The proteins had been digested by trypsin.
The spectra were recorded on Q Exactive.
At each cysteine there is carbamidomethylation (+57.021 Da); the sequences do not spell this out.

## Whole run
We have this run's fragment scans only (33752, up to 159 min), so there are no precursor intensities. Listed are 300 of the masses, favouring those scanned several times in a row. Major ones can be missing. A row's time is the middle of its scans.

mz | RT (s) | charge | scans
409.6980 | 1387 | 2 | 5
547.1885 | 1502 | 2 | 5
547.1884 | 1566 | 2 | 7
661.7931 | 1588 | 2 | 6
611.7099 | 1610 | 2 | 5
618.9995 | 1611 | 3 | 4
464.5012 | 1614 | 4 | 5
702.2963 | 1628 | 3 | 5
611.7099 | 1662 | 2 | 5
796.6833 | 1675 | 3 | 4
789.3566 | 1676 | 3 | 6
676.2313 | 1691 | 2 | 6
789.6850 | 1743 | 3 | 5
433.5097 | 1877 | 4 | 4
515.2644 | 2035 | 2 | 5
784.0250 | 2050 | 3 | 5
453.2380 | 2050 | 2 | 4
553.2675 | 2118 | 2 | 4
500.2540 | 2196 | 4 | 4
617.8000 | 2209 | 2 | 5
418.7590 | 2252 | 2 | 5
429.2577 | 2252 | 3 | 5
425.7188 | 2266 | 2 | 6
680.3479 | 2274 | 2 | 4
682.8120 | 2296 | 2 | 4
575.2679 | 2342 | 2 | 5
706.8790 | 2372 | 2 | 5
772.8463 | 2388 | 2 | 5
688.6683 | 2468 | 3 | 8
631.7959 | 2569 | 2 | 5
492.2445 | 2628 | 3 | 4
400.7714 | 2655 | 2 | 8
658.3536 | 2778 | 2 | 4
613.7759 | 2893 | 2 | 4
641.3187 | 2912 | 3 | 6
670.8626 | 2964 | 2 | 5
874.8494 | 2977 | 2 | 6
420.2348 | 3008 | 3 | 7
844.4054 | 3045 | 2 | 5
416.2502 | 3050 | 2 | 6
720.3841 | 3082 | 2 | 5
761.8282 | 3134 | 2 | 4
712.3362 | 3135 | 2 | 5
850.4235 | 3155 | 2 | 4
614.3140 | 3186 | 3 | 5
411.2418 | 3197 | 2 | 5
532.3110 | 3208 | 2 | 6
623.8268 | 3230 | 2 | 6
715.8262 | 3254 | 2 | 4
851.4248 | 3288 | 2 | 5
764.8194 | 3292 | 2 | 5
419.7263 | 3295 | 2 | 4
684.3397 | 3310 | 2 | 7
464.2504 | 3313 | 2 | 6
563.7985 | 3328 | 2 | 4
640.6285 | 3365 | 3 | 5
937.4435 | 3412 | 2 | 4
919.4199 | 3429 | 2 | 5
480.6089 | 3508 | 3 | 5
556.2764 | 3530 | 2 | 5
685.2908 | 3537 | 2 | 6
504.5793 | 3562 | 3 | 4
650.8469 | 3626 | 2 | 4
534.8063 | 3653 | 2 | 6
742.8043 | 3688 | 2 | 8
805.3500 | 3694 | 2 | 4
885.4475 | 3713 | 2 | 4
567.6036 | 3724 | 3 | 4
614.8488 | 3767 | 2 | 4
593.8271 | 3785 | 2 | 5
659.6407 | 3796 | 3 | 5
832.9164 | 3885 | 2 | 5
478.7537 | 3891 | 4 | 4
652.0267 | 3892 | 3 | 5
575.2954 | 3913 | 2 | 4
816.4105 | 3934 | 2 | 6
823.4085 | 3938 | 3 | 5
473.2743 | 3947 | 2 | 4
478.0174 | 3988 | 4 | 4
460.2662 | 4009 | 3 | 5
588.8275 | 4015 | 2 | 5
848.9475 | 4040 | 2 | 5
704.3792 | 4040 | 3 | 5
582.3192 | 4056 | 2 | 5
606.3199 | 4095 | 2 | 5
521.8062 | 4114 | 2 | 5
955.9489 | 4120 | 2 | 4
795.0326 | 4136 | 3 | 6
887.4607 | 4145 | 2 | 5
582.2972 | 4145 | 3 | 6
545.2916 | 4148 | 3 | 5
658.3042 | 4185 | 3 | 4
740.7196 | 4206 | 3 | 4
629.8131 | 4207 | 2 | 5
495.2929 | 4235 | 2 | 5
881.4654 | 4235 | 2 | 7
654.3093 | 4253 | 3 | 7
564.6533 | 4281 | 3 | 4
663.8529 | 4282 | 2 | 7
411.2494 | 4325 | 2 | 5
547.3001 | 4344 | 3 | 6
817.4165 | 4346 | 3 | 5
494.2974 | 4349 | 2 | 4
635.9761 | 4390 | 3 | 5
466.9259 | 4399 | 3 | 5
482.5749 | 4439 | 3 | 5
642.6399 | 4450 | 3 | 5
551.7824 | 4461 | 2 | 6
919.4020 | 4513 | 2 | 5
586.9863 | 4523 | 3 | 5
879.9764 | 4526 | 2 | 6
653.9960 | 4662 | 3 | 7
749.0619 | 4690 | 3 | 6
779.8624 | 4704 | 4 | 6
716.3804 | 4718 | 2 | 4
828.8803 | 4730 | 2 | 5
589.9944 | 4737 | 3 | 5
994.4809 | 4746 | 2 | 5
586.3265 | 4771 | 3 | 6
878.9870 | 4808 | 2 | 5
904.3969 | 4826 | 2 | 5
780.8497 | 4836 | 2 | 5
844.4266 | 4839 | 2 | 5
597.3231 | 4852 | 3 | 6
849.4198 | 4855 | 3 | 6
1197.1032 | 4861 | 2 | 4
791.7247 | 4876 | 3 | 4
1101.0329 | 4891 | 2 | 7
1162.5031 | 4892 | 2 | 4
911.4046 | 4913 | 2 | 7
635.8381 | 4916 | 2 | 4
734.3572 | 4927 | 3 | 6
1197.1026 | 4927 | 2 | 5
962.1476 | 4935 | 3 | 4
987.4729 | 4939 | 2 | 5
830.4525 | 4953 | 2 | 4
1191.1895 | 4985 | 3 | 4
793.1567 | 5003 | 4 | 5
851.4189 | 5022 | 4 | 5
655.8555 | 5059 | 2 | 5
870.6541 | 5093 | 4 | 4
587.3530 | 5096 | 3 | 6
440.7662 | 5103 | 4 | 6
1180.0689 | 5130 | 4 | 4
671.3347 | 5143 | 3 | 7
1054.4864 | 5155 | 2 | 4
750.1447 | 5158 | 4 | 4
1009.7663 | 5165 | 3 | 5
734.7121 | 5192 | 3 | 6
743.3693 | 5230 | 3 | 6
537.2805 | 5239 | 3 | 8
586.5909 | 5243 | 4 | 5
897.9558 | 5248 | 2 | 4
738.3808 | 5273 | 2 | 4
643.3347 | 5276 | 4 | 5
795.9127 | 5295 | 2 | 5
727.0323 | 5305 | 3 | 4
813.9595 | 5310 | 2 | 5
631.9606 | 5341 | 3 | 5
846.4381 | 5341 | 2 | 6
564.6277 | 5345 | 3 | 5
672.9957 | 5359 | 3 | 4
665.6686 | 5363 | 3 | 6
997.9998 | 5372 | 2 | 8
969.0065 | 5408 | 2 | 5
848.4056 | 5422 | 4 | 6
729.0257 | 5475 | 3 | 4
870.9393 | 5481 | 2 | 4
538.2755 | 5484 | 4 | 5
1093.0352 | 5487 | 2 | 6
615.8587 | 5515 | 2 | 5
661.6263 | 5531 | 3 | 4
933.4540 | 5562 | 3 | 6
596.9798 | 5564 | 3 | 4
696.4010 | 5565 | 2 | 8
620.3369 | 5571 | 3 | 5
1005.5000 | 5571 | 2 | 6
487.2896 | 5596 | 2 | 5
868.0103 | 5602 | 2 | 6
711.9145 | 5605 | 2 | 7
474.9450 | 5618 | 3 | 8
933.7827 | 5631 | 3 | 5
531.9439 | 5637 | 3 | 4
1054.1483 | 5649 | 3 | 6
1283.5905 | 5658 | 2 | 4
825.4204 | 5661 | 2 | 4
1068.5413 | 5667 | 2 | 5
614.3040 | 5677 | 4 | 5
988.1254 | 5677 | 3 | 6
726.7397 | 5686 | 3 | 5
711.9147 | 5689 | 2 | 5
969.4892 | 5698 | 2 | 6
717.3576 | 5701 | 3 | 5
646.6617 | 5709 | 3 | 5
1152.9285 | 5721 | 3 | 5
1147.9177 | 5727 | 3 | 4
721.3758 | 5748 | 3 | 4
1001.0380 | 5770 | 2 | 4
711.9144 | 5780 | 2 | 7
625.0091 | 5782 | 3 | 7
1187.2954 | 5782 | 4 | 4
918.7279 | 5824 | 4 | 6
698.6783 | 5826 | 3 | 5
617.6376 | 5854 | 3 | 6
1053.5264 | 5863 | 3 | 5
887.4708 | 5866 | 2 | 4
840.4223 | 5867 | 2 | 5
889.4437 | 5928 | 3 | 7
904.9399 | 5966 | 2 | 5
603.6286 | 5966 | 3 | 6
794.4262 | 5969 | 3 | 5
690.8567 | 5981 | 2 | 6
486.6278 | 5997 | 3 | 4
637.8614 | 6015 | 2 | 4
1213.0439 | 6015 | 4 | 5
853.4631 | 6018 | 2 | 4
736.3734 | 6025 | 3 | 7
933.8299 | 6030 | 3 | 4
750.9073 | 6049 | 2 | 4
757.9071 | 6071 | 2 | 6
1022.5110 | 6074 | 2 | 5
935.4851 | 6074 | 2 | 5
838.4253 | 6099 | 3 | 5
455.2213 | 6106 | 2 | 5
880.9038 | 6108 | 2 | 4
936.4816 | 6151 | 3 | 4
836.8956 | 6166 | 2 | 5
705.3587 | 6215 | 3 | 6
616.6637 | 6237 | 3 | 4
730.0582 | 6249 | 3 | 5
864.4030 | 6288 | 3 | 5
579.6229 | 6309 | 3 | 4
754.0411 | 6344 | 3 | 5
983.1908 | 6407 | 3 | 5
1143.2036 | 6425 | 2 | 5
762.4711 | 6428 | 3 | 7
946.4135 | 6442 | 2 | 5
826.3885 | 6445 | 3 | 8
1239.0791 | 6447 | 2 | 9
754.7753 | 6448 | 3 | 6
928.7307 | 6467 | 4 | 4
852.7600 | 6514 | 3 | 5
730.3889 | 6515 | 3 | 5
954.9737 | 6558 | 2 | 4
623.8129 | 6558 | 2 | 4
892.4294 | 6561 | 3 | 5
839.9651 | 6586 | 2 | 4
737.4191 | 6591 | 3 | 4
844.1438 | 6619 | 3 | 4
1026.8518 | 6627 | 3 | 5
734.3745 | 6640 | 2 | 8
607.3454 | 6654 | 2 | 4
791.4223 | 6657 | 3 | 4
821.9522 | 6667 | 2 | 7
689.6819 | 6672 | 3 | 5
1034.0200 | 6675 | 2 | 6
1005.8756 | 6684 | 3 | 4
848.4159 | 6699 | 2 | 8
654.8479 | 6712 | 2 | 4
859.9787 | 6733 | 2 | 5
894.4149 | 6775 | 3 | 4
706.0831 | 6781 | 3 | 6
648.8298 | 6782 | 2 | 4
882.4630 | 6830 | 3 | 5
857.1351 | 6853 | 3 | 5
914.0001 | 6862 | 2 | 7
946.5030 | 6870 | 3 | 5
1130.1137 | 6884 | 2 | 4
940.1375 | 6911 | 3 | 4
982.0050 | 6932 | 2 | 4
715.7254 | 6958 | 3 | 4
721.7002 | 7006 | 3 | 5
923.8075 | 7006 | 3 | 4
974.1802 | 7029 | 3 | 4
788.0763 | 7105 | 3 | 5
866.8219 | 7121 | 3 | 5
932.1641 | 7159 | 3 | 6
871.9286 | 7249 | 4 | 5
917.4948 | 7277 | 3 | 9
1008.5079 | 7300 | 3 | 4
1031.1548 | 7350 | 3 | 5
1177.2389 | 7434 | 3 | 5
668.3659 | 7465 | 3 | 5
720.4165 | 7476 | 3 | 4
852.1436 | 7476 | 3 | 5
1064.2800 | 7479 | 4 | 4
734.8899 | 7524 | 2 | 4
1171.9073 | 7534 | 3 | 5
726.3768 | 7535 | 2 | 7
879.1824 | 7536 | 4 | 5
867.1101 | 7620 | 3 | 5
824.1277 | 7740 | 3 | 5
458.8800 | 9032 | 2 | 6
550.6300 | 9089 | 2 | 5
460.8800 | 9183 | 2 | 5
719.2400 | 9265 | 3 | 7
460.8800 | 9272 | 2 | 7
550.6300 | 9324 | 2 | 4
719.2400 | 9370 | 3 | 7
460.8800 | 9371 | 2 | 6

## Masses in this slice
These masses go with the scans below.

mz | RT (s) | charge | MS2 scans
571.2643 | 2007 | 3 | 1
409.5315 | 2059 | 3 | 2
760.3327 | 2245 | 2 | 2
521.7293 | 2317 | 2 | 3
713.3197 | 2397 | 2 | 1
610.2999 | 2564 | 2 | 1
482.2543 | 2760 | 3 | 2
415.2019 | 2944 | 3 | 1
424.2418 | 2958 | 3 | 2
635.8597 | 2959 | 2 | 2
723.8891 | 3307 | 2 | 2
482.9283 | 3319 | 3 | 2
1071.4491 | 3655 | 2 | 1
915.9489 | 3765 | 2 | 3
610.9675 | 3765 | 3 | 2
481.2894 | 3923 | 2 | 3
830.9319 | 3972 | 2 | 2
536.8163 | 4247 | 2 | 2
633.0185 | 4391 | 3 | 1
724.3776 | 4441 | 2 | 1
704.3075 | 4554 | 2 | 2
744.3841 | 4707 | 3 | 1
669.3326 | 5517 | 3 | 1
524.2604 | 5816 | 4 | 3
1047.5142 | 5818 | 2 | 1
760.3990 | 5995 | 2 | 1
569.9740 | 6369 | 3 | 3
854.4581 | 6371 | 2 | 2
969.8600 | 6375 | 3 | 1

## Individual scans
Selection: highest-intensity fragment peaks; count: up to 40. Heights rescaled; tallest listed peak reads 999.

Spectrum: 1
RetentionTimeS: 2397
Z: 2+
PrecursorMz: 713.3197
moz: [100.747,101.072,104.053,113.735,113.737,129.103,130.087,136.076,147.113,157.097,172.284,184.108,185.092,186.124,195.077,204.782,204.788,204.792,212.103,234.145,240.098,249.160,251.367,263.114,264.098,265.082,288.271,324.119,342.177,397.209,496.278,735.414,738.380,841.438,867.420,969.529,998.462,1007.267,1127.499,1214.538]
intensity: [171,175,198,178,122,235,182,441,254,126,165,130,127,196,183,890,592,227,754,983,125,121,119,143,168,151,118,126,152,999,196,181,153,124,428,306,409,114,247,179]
Putative peptide: NPSEMENQVYSK (confidence 99%)
Ion assignments: 101.072 Q immonium, 104.053 M immonium, 129.103 y1-H2O, 130.087 y1-NH3, 136.076 Y immonium, 147.113 y1, 157.097 int PS-CO, 184.108 a2, 185.092 int PS, 195.077 b2-NH3, 212.103 b2, 234.145 y2, 342.177 int NQV, 397.209 y3, 496.278 y4, 738.380 y6, 867.420 y7, 998.462 y8, 1127.499 y9, 1214.538 y10

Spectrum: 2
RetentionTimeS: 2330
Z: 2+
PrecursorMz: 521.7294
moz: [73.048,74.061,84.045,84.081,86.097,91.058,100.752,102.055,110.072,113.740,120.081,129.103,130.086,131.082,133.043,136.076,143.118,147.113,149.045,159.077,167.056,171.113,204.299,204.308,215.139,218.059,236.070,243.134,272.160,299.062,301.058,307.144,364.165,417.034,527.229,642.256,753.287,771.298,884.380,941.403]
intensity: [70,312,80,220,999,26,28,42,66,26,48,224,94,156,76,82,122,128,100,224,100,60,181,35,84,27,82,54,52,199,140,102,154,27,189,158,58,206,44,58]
Putative peptide: TGLEN[Deamidated]YGCK (confidence 99%)
Ion assignments: 74.061 a1, 84.045 E-H2O immonium, 84.081 K-NH3 immonium, 86.097 L/I immonium, 102.055 E immonium, 129.103 y1-H2O, 130.086 y1-NH3, 131.082 a2, 133.043 C(cam) immonium, 136.076 Y immonium, 143.118 int GL-CO, 147.113 y1, 159.077 b2, 171.113 int GL, 215.139 int LE-CO, 218.059 int GC, 243.134 int LE, 272.160 b3, 307.144 y2, 364.165 y3, 527.229 y4, 642.256 y5, 753.287 y6-H2O, 771.298 y6, 884.380 y7, 941.403 y8

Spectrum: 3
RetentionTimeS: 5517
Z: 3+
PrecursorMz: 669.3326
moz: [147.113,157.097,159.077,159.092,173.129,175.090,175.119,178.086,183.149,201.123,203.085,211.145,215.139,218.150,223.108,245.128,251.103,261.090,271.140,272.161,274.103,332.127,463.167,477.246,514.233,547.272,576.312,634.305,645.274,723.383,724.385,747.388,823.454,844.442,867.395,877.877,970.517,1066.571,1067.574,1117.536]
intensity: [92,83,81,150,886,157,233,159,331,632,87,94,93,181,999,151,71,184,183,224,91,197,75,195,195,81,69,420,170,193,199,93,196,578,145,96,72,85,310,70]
Putative peptide: SLAMEMILTGDPISAEEAK (confidence 99%)
Ion assignments: 147.113 y1, 159.077 int TG, 173.129 a2, 175.090 int AM-CO, 183.149 int PI-CO, 201.123 b2, 203.085 int AM, 211.145 int PI, 215.139 int LT, 218.150 y2, 261.090 int ME, 272.161 b3, 274.103 int TGD, 332.127 int AME, 463.167 int AMEM, 514.233 b5-H2O, 547.272 y5, 634.305 y6, 645.274 b6-H2O, 747.388 y7, 844.442 y8, 1117.536 y11

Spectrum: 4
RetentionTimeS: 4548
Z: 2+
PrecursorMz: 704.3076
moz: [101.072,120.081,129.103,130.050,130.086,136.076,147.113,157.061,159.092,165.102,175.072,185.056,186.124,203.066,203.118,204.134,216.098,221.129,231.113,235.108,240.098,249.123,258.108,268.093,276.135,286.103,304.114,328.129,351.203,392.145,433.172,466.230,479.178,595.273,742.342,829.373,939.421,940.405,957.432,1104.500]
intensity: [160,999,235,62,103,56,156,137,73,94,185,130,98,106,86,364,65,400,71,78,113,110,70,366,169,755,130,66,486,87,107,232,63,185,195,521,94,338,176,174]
Putative peptide: DSTFQSFEDFGK (confidence 99%)
Ion assignments: 101.072 Q immonium, 120.081 F immonium, 129.103 y1-H2O, 130.086 y1-NH3, 147.113 y1, 175.072 a2, 185.056 b2-H2O, 186.124 y2-H2O, 203.066 b2, 204.134 y2, 216.098 int QS, 221.129 int TF-CO, 231.113 int TF-H2O, 235.108 int SF, 249.123 int TF, 276.135 int FQ, 286.103 b3-H2O, 304.114 b3, 351.203 y3, 392.145 int FED, 433.172 b4-H2O, 466.230 y4, 479.178 int SFED, 595.273 y5, 742.342 y6, 829.373 y7, 939.421 y8-H2O, 940.405 y8-NH3, 957.432 y8, 1104.500 y9

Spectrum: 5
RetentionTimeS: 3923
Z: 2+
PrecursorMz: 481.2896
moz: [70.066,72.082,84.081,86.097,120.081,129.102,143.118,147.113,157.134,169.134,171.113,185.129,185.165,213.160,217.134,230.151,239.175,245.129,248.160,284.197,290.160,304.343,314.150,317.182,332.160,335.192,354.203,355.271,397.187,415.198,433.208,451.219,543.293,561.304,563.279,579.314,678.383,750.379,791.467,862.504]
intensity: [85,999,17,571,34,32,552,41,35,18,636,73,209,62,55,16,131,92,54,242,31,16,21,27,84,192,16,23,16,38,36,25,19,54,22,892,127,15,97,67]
Putative peptide: VALVPFSTK (confidence 99%)
Ion assignments: 70.066 P immonium, 72.082 V immonium, 84.081 K-NH3 immonium, 86.097 L/I immonium, 120.081 F immonium, 129.102 y1-H2O, 143.118 a2, 147.113 y1, 157.134 int AL-CO, 171.113 b2, 185.129 int AL, 185.165 int LV-CO, 213.160 int LV, 217.134 int PF-CO, 230.151 y2-H2O, 245.129 int PF, 248.160 y2, 284.197 b3, 290.160 y5++, 314.150 int PFS-H2O, 317.182 y3-H2O, 332.160 int PFS, 335.192 y3, 433.208 int PFST, 561.304 y5-H2O, 579.314 y5, 678.383 y6, 791.467 y7, 862.504 y8

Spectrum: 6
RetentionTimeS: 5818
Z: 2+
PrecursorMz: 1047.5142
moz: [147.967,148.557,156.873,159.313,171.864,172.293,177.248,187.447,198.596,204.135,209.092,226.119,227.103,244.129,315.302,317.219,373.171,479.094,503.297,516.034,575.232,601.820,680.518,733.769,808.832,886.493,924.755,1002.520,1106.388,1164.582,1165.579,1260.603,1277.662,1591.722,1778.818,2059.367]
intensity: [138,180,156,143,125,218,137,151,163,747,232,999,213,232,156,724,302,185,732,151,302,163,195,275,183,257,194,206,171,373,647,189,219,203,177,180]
Putative peptide: DKESDELLYDVHFWIGK (confidence 99%)
Ion assignments: 204.135 y2, 226.119 b2-H2O, 227.103 b2-NH3, 244.129 b2, 317.219 y3, 373.171 b3, 503.297 y4, 575.232 b5, 886.493 y7, 1164.582 y9, 1277.662 y10, 1591.722 b13

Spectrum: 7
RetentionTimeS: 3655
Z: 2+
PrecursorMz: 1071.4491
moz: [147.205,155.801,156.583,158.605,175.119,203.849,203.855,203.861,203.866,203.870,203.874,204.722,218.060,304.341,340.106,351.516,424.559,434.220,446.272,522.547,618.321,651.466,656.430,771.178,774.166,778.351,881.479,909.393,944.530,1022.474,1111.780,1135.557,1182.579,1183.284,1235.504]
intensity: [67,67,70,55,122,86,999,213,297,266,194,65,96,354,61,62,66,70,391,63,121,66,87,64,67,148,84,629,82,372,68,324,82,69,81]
Putative peptide: GCESSDDQQLIMCGDGTIR (confidence 90%)
Ion assignments: 175.119 y1, 218.060 b2, 446.272 y4, 618.321 y6, 778.351 y7, 909.393 y8, 1022.474 y9, 1135.557 y10

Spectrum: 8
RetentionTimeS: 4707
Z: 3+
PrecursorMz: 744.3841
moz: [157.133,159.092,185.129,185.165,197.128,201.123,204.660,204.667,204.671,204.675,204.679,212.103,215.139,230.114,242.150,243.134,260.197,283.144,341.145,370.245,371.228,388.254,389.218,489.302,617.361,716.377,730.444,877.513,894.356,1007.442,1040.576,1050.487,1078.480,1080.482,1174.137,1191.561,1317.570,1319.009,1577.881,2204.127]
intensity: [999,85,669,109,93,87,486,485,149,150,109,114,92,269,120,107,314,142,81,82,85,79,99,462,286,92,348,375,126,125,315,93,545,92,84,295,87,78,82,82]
Putative peptide: LAYSDQRDEIYFLQTQIK (confidence 99%)
Ion assignments: 157.133 a2, 185.129 b2, 212.103 int QT-H2O, 215.139 int EI-CO, 230.114 int QT, 242.150 int LQ, 243.134 int EI, 260.197 y2, 370.245 y3-H2O, 371.228 y3-NH3, 388.254 y3, 389.218 int FLQ, 489.302 y4, 617.361 y5, 730.444 y6, 877.513 y7, 1040.576 y8, 1050.487 a9, 1078.480 b9, 1191.561 b10

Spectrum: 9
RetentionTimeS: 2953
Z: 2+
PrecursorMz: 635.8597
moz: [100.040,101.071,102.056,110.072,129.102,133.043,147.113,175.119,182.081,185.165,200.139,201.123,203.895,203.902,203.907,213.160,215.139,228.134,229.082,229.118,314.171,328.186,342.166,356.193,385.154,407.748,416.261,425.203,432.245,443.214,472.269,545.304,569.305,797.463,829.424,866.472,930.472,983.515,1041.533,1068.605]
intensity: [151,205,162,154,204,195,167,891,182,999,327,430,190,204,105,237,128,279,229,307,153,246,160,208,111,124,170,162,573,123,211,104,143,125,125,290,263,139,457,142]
Putative peptide: VIDD[Methyl]LREQIR (confidence 85%) / another sequence or form (confidence 15%)
Ion assignments: 101.071 Q immonium, 102.056 E immonium, 175.119 y1, 185.165 a2, 213.160 b2, 328.186 b3, 407.748 y6++, 416.261 y3, 472.269 y7++, 545.304 y4, 797.463 y6-NH3, 983.515 b8, 1041.533 y8-NH3

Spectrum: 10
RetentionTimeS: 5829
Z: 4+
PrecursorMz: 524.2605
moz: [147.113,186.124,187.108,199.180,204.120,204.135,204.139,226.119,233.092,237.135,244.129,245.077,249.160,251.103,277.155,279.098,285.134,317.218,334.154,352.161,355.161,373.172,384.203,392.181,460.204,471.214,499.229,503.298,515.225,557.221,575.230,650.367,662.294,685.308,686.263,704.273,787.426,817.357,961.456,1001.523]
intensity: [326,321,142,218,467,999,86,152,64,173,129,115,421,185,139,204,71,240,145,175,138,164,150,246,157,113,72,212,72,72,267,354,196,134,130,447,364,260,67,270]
The same neutral mass as scan 6, in a different charge state and at about the same time. Recurring here: that scan's b2, b3, b5, y2, y3 and y4.
Putative peptide: DKESDELLYDVHFWIGK (confidence 99%)
Ion assignments: 147.113 y1, 186.124 y2-H2O, 187.108 y2-NH3, 204.135 y2, 226.119 b2-H2O, 237.135 int VH, 244.129 b2, 245.077 int DE, 249.160 int LY-CO, 251.103 int YD-CO, 277.155 int LY, 279.098 int YD, 285.134 int HF, 317.218 y3, 334.154 int FW, 352.161 int DVH, 355.161 b3-H2O, 373.172 b3, 384.203 int VHF, 392.181 int LYD, 460.204 b4, 471.214 int HFW, 499.229 int DVHF, 503.298 y4, 515.225 int YDVH, 557.221 b5-H2O, 575.230 b5, 650.367 y5, 686.263 b6-H2O, 704.273 b6, 787.426 y6, 817.357 b7, 1001.523 y8

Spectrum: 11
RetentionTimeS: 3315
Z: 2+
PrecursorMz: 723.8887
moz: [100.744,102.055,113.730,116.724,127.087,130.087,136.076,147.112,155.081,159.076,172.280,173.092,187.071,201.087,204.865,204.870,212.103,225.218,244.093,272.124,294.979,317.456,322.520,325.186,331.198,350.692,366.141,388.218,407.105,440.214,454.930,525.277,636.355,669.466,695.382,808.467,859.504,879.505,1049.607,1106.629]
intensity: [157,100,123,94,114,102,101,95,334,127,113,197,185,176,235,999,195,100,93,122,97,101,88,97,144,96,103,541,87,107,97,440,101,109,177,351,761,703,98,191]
Putative peptide: DAGPGGLALAVHGPSK (confidence 99%)
Ion assignments: 130.087 y1-NH3, 147.112 y1, 159.076 a2, 187.071 b2, 212.103 int GPG, 244.093 b3, 325.186 int PGGL, 331.198 y3, 388.218 y4, 525.277 y5, 695.382 y7, 808.467 y8, 879.505 y9, 1049.607 y11, 1106.629 y12

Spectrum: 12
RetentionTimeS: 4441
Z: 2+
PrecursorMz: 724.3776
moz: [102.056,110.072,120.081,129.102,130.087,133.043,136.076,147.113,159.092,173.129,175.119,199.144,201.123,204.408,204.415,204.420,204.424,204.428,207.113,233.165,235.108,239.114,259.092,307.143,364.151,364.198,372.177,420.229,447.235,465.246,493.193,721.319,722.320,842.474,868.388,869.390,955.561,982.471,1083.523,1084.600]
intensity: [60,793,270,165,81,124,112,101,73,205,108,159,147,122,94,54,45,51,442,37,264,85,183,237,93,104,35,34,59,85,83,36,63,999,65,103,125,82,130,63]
Putative peptide: SFEELPLSEQLR (confidence 90%)
Ion assignments: 102.056 E immonium, 120.081 F immonium, 175.119 y1, 207.113 a2, 235.108 b2, 364.151 b3, 372.177 int EEL, 493.193 b4, 842.474 y7, 955.561 y8, 1084.600 y9

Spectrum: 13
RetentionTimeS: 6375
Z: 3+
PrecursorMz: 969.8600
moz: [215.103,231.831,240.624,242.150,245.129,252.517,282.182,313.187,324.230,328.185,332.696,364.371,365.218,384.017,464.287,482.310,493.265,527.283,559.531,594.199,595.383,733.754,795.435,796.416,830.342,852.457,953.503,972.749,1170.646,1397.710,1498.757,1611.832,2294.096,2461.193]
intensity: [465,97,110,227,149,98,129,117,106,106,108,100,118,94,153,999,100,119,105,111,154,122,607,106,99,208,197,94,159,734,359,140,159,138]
Putative peptide: unidentified

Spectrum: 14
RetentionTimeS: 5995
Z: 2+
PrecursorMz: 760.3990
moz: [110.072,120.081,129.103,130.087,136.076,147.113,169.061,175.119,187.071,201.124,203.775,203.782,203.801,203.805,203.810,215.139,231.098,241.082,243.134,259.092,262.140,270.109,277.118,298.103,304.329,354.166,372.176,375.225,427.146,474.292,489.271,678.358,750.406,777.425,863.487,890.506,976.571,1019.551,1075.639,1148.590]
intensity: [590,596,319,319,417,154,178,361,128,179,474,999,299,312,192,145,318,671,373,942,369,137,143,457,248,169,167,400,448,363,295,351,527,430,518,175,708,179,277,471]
Putative peptide: EGEEVLLFEVLDK (confidence 99%)
Ion assignments: 120.081 F immonium, 129.103 y1-H2O, 130.087 y1-NH3, 147.113 y1, 169.061 b2-H2O, 187.071 b2, 262.140 y2, 298.103 b3-H2O, 375.225 y3, 427.146 b4-H2O, 474.292 y4, 489.271 int LFEV, 750.406 y6, 863.487 y7, 976.571 y8, 1075.639 y9

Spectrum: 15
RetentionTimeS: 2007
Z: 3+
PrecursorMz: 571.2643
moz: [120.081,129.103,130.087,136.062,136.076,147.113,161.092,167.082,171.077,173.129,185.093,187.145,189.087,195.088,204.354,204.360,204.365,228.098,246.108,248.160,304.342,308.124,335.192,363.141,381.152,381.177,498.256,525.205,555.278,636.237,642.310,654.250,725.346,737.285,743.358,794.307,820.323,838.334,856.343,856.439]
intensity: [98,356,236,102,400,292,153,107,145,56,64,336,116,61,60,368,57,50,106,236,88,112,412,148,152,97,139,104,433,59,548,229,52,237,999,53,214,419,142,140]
Putative peptide: NEHGSETTITSGYSTK (confidence 99%)
Ion assignments: 129.103 y1-H2O, 130.087 y1-NH3, 136.076 Y immonium, 147.113 y1, 161.092 int TS-CO, 171.077 int TS-H2O, 189.087 int TS, 195.088 int HG, 228.098 int TSG-H2O, 246.108 int TSG, 248.160 y2, 308.124 int SGY, 335.192 y3, 363.141 b3-H2O, 381.152 b3, 498.256 y4, 525.205 b5, 555.278 y5, 636.237 b6-H2O, 642.310 y6, 654.250 b6, 725.346 y7-H2O, 737.285 b7-H2O, 743.358 y7, 838.334 b8-H2O, 856.343 b8, 856.439 y8

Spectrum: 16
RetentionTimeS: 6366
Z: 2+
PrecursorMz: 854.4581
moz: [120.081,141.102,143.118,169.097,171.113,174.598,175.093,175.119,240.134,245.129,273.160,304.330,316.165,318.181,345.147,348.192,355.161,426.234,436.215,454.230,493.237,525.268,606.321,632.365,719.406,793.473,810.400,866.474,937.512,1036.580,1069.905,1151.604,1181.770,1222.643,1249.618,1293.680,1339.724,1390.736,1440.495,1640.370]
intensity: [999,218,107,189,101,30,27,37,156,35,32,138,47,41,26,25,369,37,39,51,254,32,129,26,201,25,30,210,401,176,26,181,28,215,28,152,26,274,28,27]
Putative peptide: GLFPAADVAFLLGSSSR (confidence 99%)
Ion assignments: 120.081 F immonium, 141.102 int PA-CO, 143.118 a2, 169.097 int PA, 171.113 b2, 175.119 y1, 240.134 int PAA, 245.129 int FP, 316.165 int FPA, 318.181 b3, 355.161 int PAAD, 436.215 y4, 454.230 int PAADV, 493.237 y5, 525.268 int PAADVA, 606.321 y6, 719.406 y7, 866.474 y8, 937.512 y9, 1036.580 y10, 1151.604 y11, 1222.643 y12, 1293.680 y13, 1390.736 y14

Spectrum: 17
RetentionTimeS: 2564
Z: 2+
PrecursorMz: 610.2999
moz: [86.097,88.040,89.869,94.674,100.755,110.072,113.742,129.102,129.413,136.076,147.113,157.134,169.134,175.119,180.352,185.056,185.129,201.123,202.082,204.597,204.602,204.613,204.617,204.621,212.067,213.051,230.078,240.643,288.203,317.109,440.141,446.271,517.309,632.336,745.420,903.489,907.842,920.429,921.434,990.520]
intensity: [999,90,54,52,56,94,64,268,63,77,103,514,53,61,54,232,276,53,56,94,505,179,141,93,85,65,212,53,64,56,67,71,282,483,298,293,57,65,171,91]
Putative peptide: DNSGTIDAGTLR (confidence 99%)
Ion assignments: 86.097 L/I immonium, 88.040 a1, 175.119 y1, 202.082 a2, 212.067 b2-H2O, 213.051 b2-NH3, 230.078 b2, 288.203 y2, 317.109 b3, 446.271 y4, 517.309 y5, 632.336 y6, 745.420 y7, 903.489 y9, 990.520 y10

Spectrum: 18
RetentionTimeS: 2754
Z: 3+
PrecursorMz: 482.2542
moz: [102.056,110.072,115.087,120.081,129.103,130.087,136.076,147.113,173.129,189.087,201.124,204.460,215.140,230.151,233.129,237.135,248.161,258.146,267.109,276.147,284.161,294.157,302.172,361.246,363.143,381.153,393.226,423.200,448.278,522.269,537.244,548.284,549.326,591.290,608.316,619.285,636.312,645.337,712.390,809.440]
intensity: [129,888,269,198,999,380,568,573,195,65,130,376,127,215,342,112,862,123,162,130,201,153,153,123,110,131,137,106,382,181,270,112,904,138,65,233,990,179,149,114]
Putative peptide: VGVHENPYTSLTK (confidence 95%)
Ion assignments: 102.056 E immonium, 110.072 H immonium, 129.103 a2, 130.087 y1-NH3, 136.076 Y immonium, 147.113 y1, 173.129 int SL-CO, 189.087 int TS, 201.124 int SL, 215.140 int LT, 230.151 y2-H2O, 237.135 int VH, 248.161 y2, 267.109 int HE, 284.161 int TSL-H2O, 294.157 int GVH, 302.172 int TSL, 361.246 y3, 363.143 int HEN-H2O, 381.153 int HEN, 393.226 b4, 423.200 int GVHE, 448.278 y4, 522.269 b5, 549.326 y5, 608.316 a6, 619.285 b6-NH3, 636.312 b6, 712.390 y6, 809.440 y7

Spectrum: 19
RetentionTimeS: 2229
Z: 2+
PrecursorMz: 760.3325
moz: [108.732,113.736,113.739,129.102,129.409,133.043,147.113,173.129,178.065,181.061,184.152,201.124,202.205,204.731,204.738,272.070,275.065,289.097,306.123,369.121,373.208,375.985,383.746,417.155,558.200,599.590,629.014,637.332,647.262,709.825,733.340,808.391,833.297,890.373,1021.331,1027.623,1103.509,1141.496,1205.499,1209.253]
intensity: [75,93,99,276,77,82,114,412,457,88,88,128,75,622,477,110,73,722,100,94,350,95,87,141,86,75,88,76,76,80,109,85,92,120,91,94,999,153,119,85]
Putative peptide: SLNPAM[Oxidation]GTDEDPEK (confidence 90%)
Ion assignments: 129.102 y1-H2O, 147.113 y1, 173.129 a2, 201.124 b2, 373.208 y3, 890.373 y8, 1141.496 y11-CH4SO, 1205.499 y11

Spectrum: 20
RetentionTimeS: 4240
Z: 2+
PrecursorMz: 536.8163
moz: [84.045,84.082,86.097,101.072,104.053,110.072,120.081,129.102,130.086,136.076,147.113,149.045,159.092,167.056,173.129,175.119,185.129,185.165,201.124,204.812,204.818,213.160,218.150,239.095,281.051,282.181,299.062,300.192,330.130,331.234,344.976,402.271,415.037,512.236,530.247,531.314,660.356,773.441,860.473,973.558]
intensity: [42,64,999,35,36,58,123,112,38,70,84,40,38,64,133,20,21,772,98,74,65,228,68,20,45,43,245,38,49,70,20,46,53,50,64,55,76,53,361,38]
Putative peptide: none found

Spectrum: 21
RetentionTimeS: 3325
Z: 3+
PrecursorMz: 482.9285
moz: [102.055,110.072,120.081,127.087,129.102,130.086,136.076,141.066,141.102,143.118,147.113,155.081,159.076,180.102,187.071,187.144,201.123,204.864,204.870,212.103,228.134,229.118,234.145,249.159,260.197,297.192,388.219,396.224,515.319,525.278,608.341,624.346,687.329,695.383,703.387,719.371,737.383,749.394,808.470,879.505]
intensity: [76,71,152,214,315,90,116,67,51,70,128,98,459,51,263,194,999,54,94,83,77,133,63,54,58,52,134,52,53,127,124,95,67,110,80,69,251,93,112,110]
The same neutral mass as scan 11, at another charge and at about the same time. The peaks in common include scan 11's b2, y1, y4, y5, y7, y8 and y9.
Putative peptide: DAGPGGLALAVHGPSK (confidence 99%)
Ion assignments: 110.072 H immonium, 129.102 y1-H2O, 130.086 y1-NH3, 147.113 y1, 159.076 a2, 187.071 b2, 212.103 int GPG, 228.134 int GGL, 234.145 y2, 388.219 y4, 396.224 y8-NH3++, 525.278 y5, 624.346 y6, 695.383 y7, 808.470 y8, 879.505 y9

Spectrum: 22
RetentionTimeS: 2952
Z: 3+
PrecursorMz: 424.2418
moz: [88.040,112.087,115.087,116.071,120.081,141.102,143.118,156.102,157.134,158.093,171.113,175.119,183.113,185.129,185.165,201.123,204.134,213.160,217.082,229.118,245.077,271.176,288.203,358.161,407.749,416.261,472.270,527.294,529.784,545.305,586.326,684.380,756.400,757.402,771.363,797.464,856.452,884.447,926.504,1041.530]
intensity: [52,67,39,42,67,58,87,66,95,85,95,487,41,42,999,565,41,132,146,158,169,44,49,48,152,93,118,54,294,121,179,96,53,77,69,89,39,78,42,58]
Same neutral mass and time as scan 9, whose b2, y3, y4, y6++ and y7++ are here too. So it is probably the same peptide, though this scan can't settle it alone.
Putative peptide: no confident match

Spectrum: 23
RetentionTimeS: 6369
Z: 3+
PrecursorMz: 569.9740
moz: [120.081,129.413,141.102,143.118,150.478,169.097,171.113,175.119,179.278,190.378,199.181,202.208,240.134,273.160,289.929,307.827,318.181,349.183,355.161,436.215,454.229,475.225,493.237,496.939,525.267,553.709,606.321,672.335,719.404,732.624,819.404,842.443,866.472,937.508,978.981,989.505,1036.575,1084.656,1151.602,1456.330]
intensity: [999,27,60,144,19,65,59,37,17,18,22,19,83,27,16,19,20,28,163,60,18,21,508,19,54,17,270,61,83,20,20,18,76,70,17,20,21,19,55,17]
Same neutral mass as scan 16, at another charge and at about the same time. Recurring here: scan 16's y4, y5, y6, y7, y8, y9, y10 and y11.
Putative peptide: GLFPAADVAFLLGSSSR (confidence 99%)
Ion assignments: 120.081 F immonium, 141.102 int PA-CO, 143.118 a2, 169.097 int PA, 171.113 b2, 175.119 y1, 240.134 int PAA, 318.181 b3, 349.183 y3, 355.161 int PAAD, 436.215 y4, 454.229 int PAADV, 475.225 y5-H2O, 493.237 y5, 525.267 int PAADVA, 606.321 y6, 672.335 b7, 719.404 y7, 842.443 b9, 866.472 y8, 937.508 y9, 989.505 b10, 1036.575 y10, 1151.602 y11

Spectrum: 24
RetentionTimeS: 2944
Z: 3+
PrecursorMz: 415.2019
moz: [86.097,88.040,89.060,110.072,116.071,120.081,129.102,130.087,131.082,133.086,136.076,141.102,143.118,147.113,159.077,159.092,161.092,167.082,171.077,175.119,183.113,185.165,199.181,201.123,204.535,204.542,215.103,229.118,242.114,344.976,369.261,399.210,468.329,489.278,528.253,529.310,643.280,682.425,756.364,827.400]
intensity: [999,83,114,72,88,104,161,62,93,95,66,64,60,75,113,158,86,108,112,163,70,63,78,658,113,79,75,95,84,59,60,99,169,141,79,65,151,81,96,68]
Putative peptide: DLTSALDESHR (confidence 99%)
Ion assignments: 86.097 L/I immonium, 88.040 a1, 110.072 H immonium, 131.082 int SA-CO, 159.077 int SA, 175.119 y1, 201.123 a2, 229.118 b2, 399.210 y3, 528.253 y4, 643.280 y5, 756.364 y6, 827.400 y7

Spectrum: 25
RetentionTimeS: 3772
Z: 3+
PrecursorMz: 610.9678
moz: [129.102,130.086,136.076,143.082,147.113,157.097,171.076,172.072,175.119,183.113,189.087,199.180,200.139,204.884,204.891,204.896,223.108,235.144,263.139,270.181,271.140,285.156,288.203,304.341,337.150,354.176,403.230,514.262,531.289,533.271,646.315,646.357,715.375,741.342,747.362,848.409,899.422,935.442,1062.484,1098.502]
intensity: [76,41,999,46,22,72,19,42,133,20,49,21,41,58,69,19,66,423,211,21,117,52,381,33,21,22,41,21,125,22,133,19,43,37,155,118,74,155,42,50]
Putative peptide: VYVGNLSYSTTDQDLR (confidence 99%)
Ion assignments: 129.102 int VG-CO, 136.076 Y immonium, 157.097 int VG, 171.076 int ST-H2O, 172.072 int GN, 175.119 y1, 189.087 int ST, 235.144 a2, 263.139 b2, 271.140 int VGN, 285.156 int GNL, 288.203 y2, 403.230 y3, 514.262 y4-NH3, 531.289 y4, 533.271 b5, 646.315 y5, 646.357 b6, 715.375 b7-H2O, 747.362 y6, 848.409 y7, 935.442 y8, 1098.502 y9

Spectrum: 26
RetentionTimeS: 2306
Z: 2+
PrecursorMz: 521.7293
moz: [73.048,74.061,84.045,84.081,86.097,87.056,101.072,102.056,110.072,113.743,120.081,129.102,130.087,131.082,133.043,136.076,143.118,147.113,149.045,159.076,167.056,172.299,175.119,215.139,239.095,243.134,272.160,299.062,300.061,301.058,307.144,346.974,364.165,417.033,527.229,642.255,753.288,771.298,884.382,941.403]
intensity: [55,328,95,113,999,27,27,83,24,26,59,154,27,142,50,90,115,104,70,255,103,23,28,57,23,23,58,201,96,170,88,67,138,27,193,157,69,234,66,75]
The same precursor as scan 2 and at about the same time. Shared peaks include that scan's y1, y2, y3, y4, y5, y6, y7 and y8.
Putative peptide: TGLEN[Deamidated]YGCK (confidence 99%)
Ion assignments: 74.061 a1, 84.045 E-H2O immonium, 84.081 K-NH3 immonium, 86.097 L/I immonium, 102.056 E immonium, 129.102 y1-H2O, 130.087 y1-NH3, 131.082 a2, 133.043 C(cam) immonium, 136.076 Y immonium, 147.113 y1, 159.076 b2, 215.139 int LE-CO, 243.134 int LE, 272.160 b3, 307.144 y2, 364.165 y3, 527.229 y4, 642.255 y5, 753.288 y6-H2O, 771.298 y6, 884.382 y7, 941.403 y8

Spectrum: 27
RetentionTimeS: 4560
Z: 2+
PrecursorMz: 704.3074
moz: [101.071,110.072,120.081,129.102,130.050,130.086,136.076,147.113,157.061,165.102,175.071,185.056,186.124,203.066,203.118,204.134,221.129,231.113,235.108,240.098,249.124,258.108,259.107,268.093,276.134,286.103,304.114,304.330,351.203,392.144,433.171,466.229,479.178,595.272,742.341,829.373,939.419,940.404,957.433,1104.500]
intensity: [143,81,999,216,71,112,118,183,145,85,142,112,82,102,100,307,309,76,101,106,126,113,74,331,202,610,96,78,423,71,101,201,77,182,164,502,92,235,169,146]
The same precursor as scan 4 and at about the same time. The peaks in common include scan 4's y2, y3, y4, y5, y6, y7, y8 and y9.
Putative peptide: DSTFQSFEDFGK (confidence 99%)
Ion assignments: 101.071 Q immonium, 120.081 F immonium, 129.102 y1-H2O, 130.086 y1-NH3, 147.113 y1, 175.071 a2, 185.056 b2-H2O, 186.124 y2-H2O, 203.066 b2, 204.134 y2, 221.129 int TF-CO, 231.113 int TF-H2O, 235.108 int SF, 249.124 int TF, 276.134 int FQ, 286.103 b3-H2O, 304.114 b3, 351.203 y3, 392.144 int FED, 433.171 b4-H2O, 466.229 y4, 479.178 int SFED, 595.272 y5, 742.341 y6, 829.373 y7, 939.419 y8-H2O, 940.404 y8-NH3, 957.433 y8, 1104.500 y9

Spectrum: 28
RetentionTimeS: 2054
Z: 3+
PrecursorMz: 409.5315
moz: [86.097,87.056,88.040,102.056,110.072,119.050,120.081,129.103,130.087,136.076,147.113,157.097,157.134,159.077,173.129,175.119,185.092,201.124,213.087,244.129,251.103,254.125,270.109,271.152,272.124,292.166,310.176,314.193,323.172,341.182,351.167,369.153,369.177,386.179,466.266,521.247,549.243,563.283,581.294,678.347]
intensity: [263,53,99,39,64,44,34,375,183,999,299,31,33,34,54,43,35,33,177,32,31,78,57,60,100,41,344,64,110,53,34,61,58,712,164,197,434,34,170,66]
Putative peptide: NRDYPDGVYK (confidence 99%)
Ion assignments: 87.056 a1, 88.040 D immonium, 129.103 y1-H2O, 130.087 y1-NH3, 136.076 Y immonium, 147.113 y1, 157.097 int GV, 185.092 int PD-CO, 213.087 int PD, 254.125 b2-NH3, 270.109 int PDG, 271.152 b2, 272.124 int DGV, 292.166 y2-H2O, 310.176 y2, 369.153 b3-NH3, 369.177 int PDGV, 386.179 b3, 466.266 y4, 521.247 a4, 549.243 b4, 563.283 y5-H2O, 581.294 y5, 678.347 y6

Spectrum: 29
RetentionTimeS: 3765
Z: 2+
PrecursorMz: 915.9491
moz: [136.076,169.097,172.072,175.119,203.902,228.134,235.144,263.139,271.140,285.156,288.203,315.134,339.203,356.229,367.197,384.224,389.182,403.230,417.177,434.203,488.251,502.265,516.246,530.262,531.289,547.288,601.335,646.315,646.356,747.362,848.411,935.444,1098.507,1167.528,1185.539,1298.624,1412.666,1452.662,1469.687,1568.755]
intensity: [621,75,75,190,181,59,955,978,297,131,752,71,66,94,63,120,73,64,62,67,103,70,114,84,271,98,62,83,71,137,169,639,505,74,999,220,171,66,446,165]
Same neutral mass as scan 25, in a different charge state and at about the same time. Shared peaks include scan 25's y2, y3, y4, y5, y6, y7, y8 and y9.
Putative peptide: VYVGNLSYSTTDQDLR (confidence 99%)
Ion assignments: 136.076 Y immonium, 172.072 int GN, 175.119 y1, 228.134 int NL, 235.144 a2, 263.139 b2, 271.140 int VGN, 285.156 int GNL, 288.203 y2, 384.224 int VGNL, 403.230 y3, 434.203 int YVGN, 516.246 b5-NH3, 531.289 y4, 646.315 y5, 646.356 b6, 747.362 y6, 848.411 y7, 935.444 y8, 1098.507 y9, 1167.528 y10-H2O, 1185.539 y10, 1298.624 y11, 1412.666 y12, 1452.662 y13-NH3, 1469.687 y13, 1568.755 y14

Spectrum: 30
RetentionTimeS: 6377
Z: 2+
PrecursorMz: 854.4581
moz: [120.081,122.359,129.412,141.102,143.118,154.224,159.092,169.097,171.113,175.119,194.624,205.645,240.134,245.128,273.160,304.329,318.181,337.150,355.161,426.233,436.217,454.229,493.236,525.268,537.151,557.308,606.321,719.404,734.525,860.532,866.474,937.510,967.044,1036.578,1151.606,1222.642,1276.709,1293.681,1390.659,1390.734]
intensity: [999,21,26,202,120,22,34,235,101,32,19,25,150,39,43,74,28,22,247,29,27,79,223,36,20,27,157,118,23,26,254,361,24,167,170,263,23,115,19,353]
The same precursor as scan 16 and at about the same time. The peaks in common include that scan's y7, y8, y9, y10, y11, y12, y13 and y14.
Putative peptide: GLFPAADVAFLLGSSSR (confidence 99%)
Ion assignments: 120.081 F immonium, 141.102 int PA-CO, 143.118 a2, 169.097 int PA, 171.113 b2, 175.119 y1, 240.134 int PAA, 245.128 int FP, 318.181 b3, 355.161 int PAAD, 436.217 y4, 454.229 int PAADV, 493.236 y5, 525.268 int PAADVA, 557.308 b6, 606.321 y6, 719.404 y7, 866.474 y8, 937.510 y9, 1036.578 y10, 1151.606 y11, 1222.642 y12, 1293.681 y13, 1390.734 y14

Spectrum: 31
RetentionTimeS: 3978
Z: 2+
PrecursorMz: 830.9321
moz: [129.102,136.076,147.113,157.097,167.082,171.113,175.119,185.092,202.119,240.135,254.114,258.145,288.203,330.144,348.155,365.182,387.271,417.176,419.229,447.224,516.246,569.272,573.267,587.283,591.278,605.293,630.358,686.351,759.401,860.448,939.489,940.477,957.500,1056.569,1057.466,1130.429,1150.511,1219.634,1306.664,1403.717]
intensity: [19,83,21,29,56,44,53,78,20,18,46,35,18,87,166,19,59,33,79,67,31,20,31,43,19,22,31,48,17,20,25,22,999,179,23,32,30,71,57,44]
Putative peptide: LGSPSYVPTEQDVLR (confidence 99%)
Ion assignments: 136.076 Y immonium, 157.097 int SP-CO, 167.082 int SP-H2O, 171.113 b2, 175.119 y1, 185.092 int SP, 240.135 b3-H2O, 258.145 b3, 288.203 y2, 330.144 int PSY-H2O, 348.155 int PSY, 387.271 y3, 447.224 int PSYV, 587.283 b6-H2O, 605.293 b6, 630.358 y5, 686.351 b7-H2O, 759.401 y6, 860.448 y7, 939.489 y8-H2O, 940.477 y8-NH3, 957.500 y8, 1056.569 y9, 1219.634 y10, 1306.664 y11, 1403.717 y12

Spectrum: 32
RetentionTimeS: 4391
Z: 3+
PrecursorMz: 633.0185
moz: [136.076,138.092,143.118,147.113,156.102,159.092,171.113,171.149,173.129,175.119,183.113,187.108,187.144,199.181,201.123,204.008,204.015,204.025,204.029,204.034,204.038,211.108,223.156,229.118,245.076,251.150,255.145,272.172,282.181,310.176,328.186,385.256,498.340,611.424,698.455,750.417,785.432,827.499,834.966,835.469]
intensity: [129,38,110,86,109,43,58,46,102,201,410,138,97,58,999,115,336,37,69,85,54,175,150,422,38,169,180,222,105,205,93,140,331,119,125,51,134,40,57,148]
Putative peptide: EVVAGTIRDEESIILPR (confidence 99%)
Ion assignments: 143.118 int VA-CO, 171.113 int VA, 175.119 y1, 201.123 a2, 211.108 b2-H2O, 229.118 b2, 245.076 int DE, 255.145 y2-NH3, 272.172 y2, 310.176 b3-H2O, 328.186 b3, 385.256 y3, 498.340 y4, 611.424 y5, 698.455 y6, 785.432 y14++, 827.499 y7, 834.966 y15++

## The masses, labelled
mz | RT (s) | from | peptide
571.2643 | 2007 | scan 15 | NEHGSETTITSGYSTK
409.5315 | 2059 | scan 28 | NRDYPDGVYK
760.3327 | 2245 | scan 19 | SLNPAM[Oxidation]GTDEDPEK
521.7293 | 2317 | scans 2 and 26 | TGLEN[Deamidated]YGCK
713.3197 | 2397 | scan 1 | NPSEMENQVYSK
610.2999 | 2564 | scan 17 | DNSGTIDAGTLR
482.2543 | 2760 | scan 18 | VGVHENPYTSLTK
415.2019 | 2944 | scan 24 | DLTSALDESHR
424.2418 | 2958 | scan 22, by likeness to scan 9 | VIDD[Methyl]LREQIR
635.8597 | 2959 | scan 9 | VIDD[Methyl]LREQIR
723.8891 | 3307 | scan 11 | DAGPGGLALAVHGPSK
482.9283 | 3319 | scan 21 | DAGPGGLALAVHGPSK
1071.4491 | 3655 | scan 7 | GCESSDDQQLIMCGDGTIR
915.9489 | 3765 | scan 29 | VYVGNLSYSTTDQDLR
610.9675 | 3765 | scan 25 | VYVGNLSYSTTDQDLR
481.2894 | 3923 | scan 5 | VALVPFSTK
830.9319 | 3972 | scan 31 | LGSPSYVPTEQDVLR
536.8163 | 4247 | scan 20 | unknown
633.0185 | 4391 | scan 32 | EVVAGTIRDEESIILPR
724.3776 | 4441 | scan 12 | SFEELPLSEQLR
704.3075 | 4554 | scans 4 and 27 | DSTFQSFEDFGK
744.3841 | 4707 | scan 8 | LAYSDQRDEIYFLQTQIK
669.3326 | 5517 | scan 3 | SLAMEMILTGDPISAEEAK
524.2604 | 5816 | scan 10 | DKESDELLYDVHFWIGK
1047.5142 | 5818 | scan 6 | DKESDELLYDVHFWIGK
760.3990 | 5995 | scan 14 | EGEEVLLFEVLDK
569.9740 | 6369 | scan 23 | GLFPAADVAFLLGSSSR
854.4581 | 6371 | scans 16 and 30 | GLFPAADVAFLLGSSSR
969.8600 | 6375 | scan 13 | unknown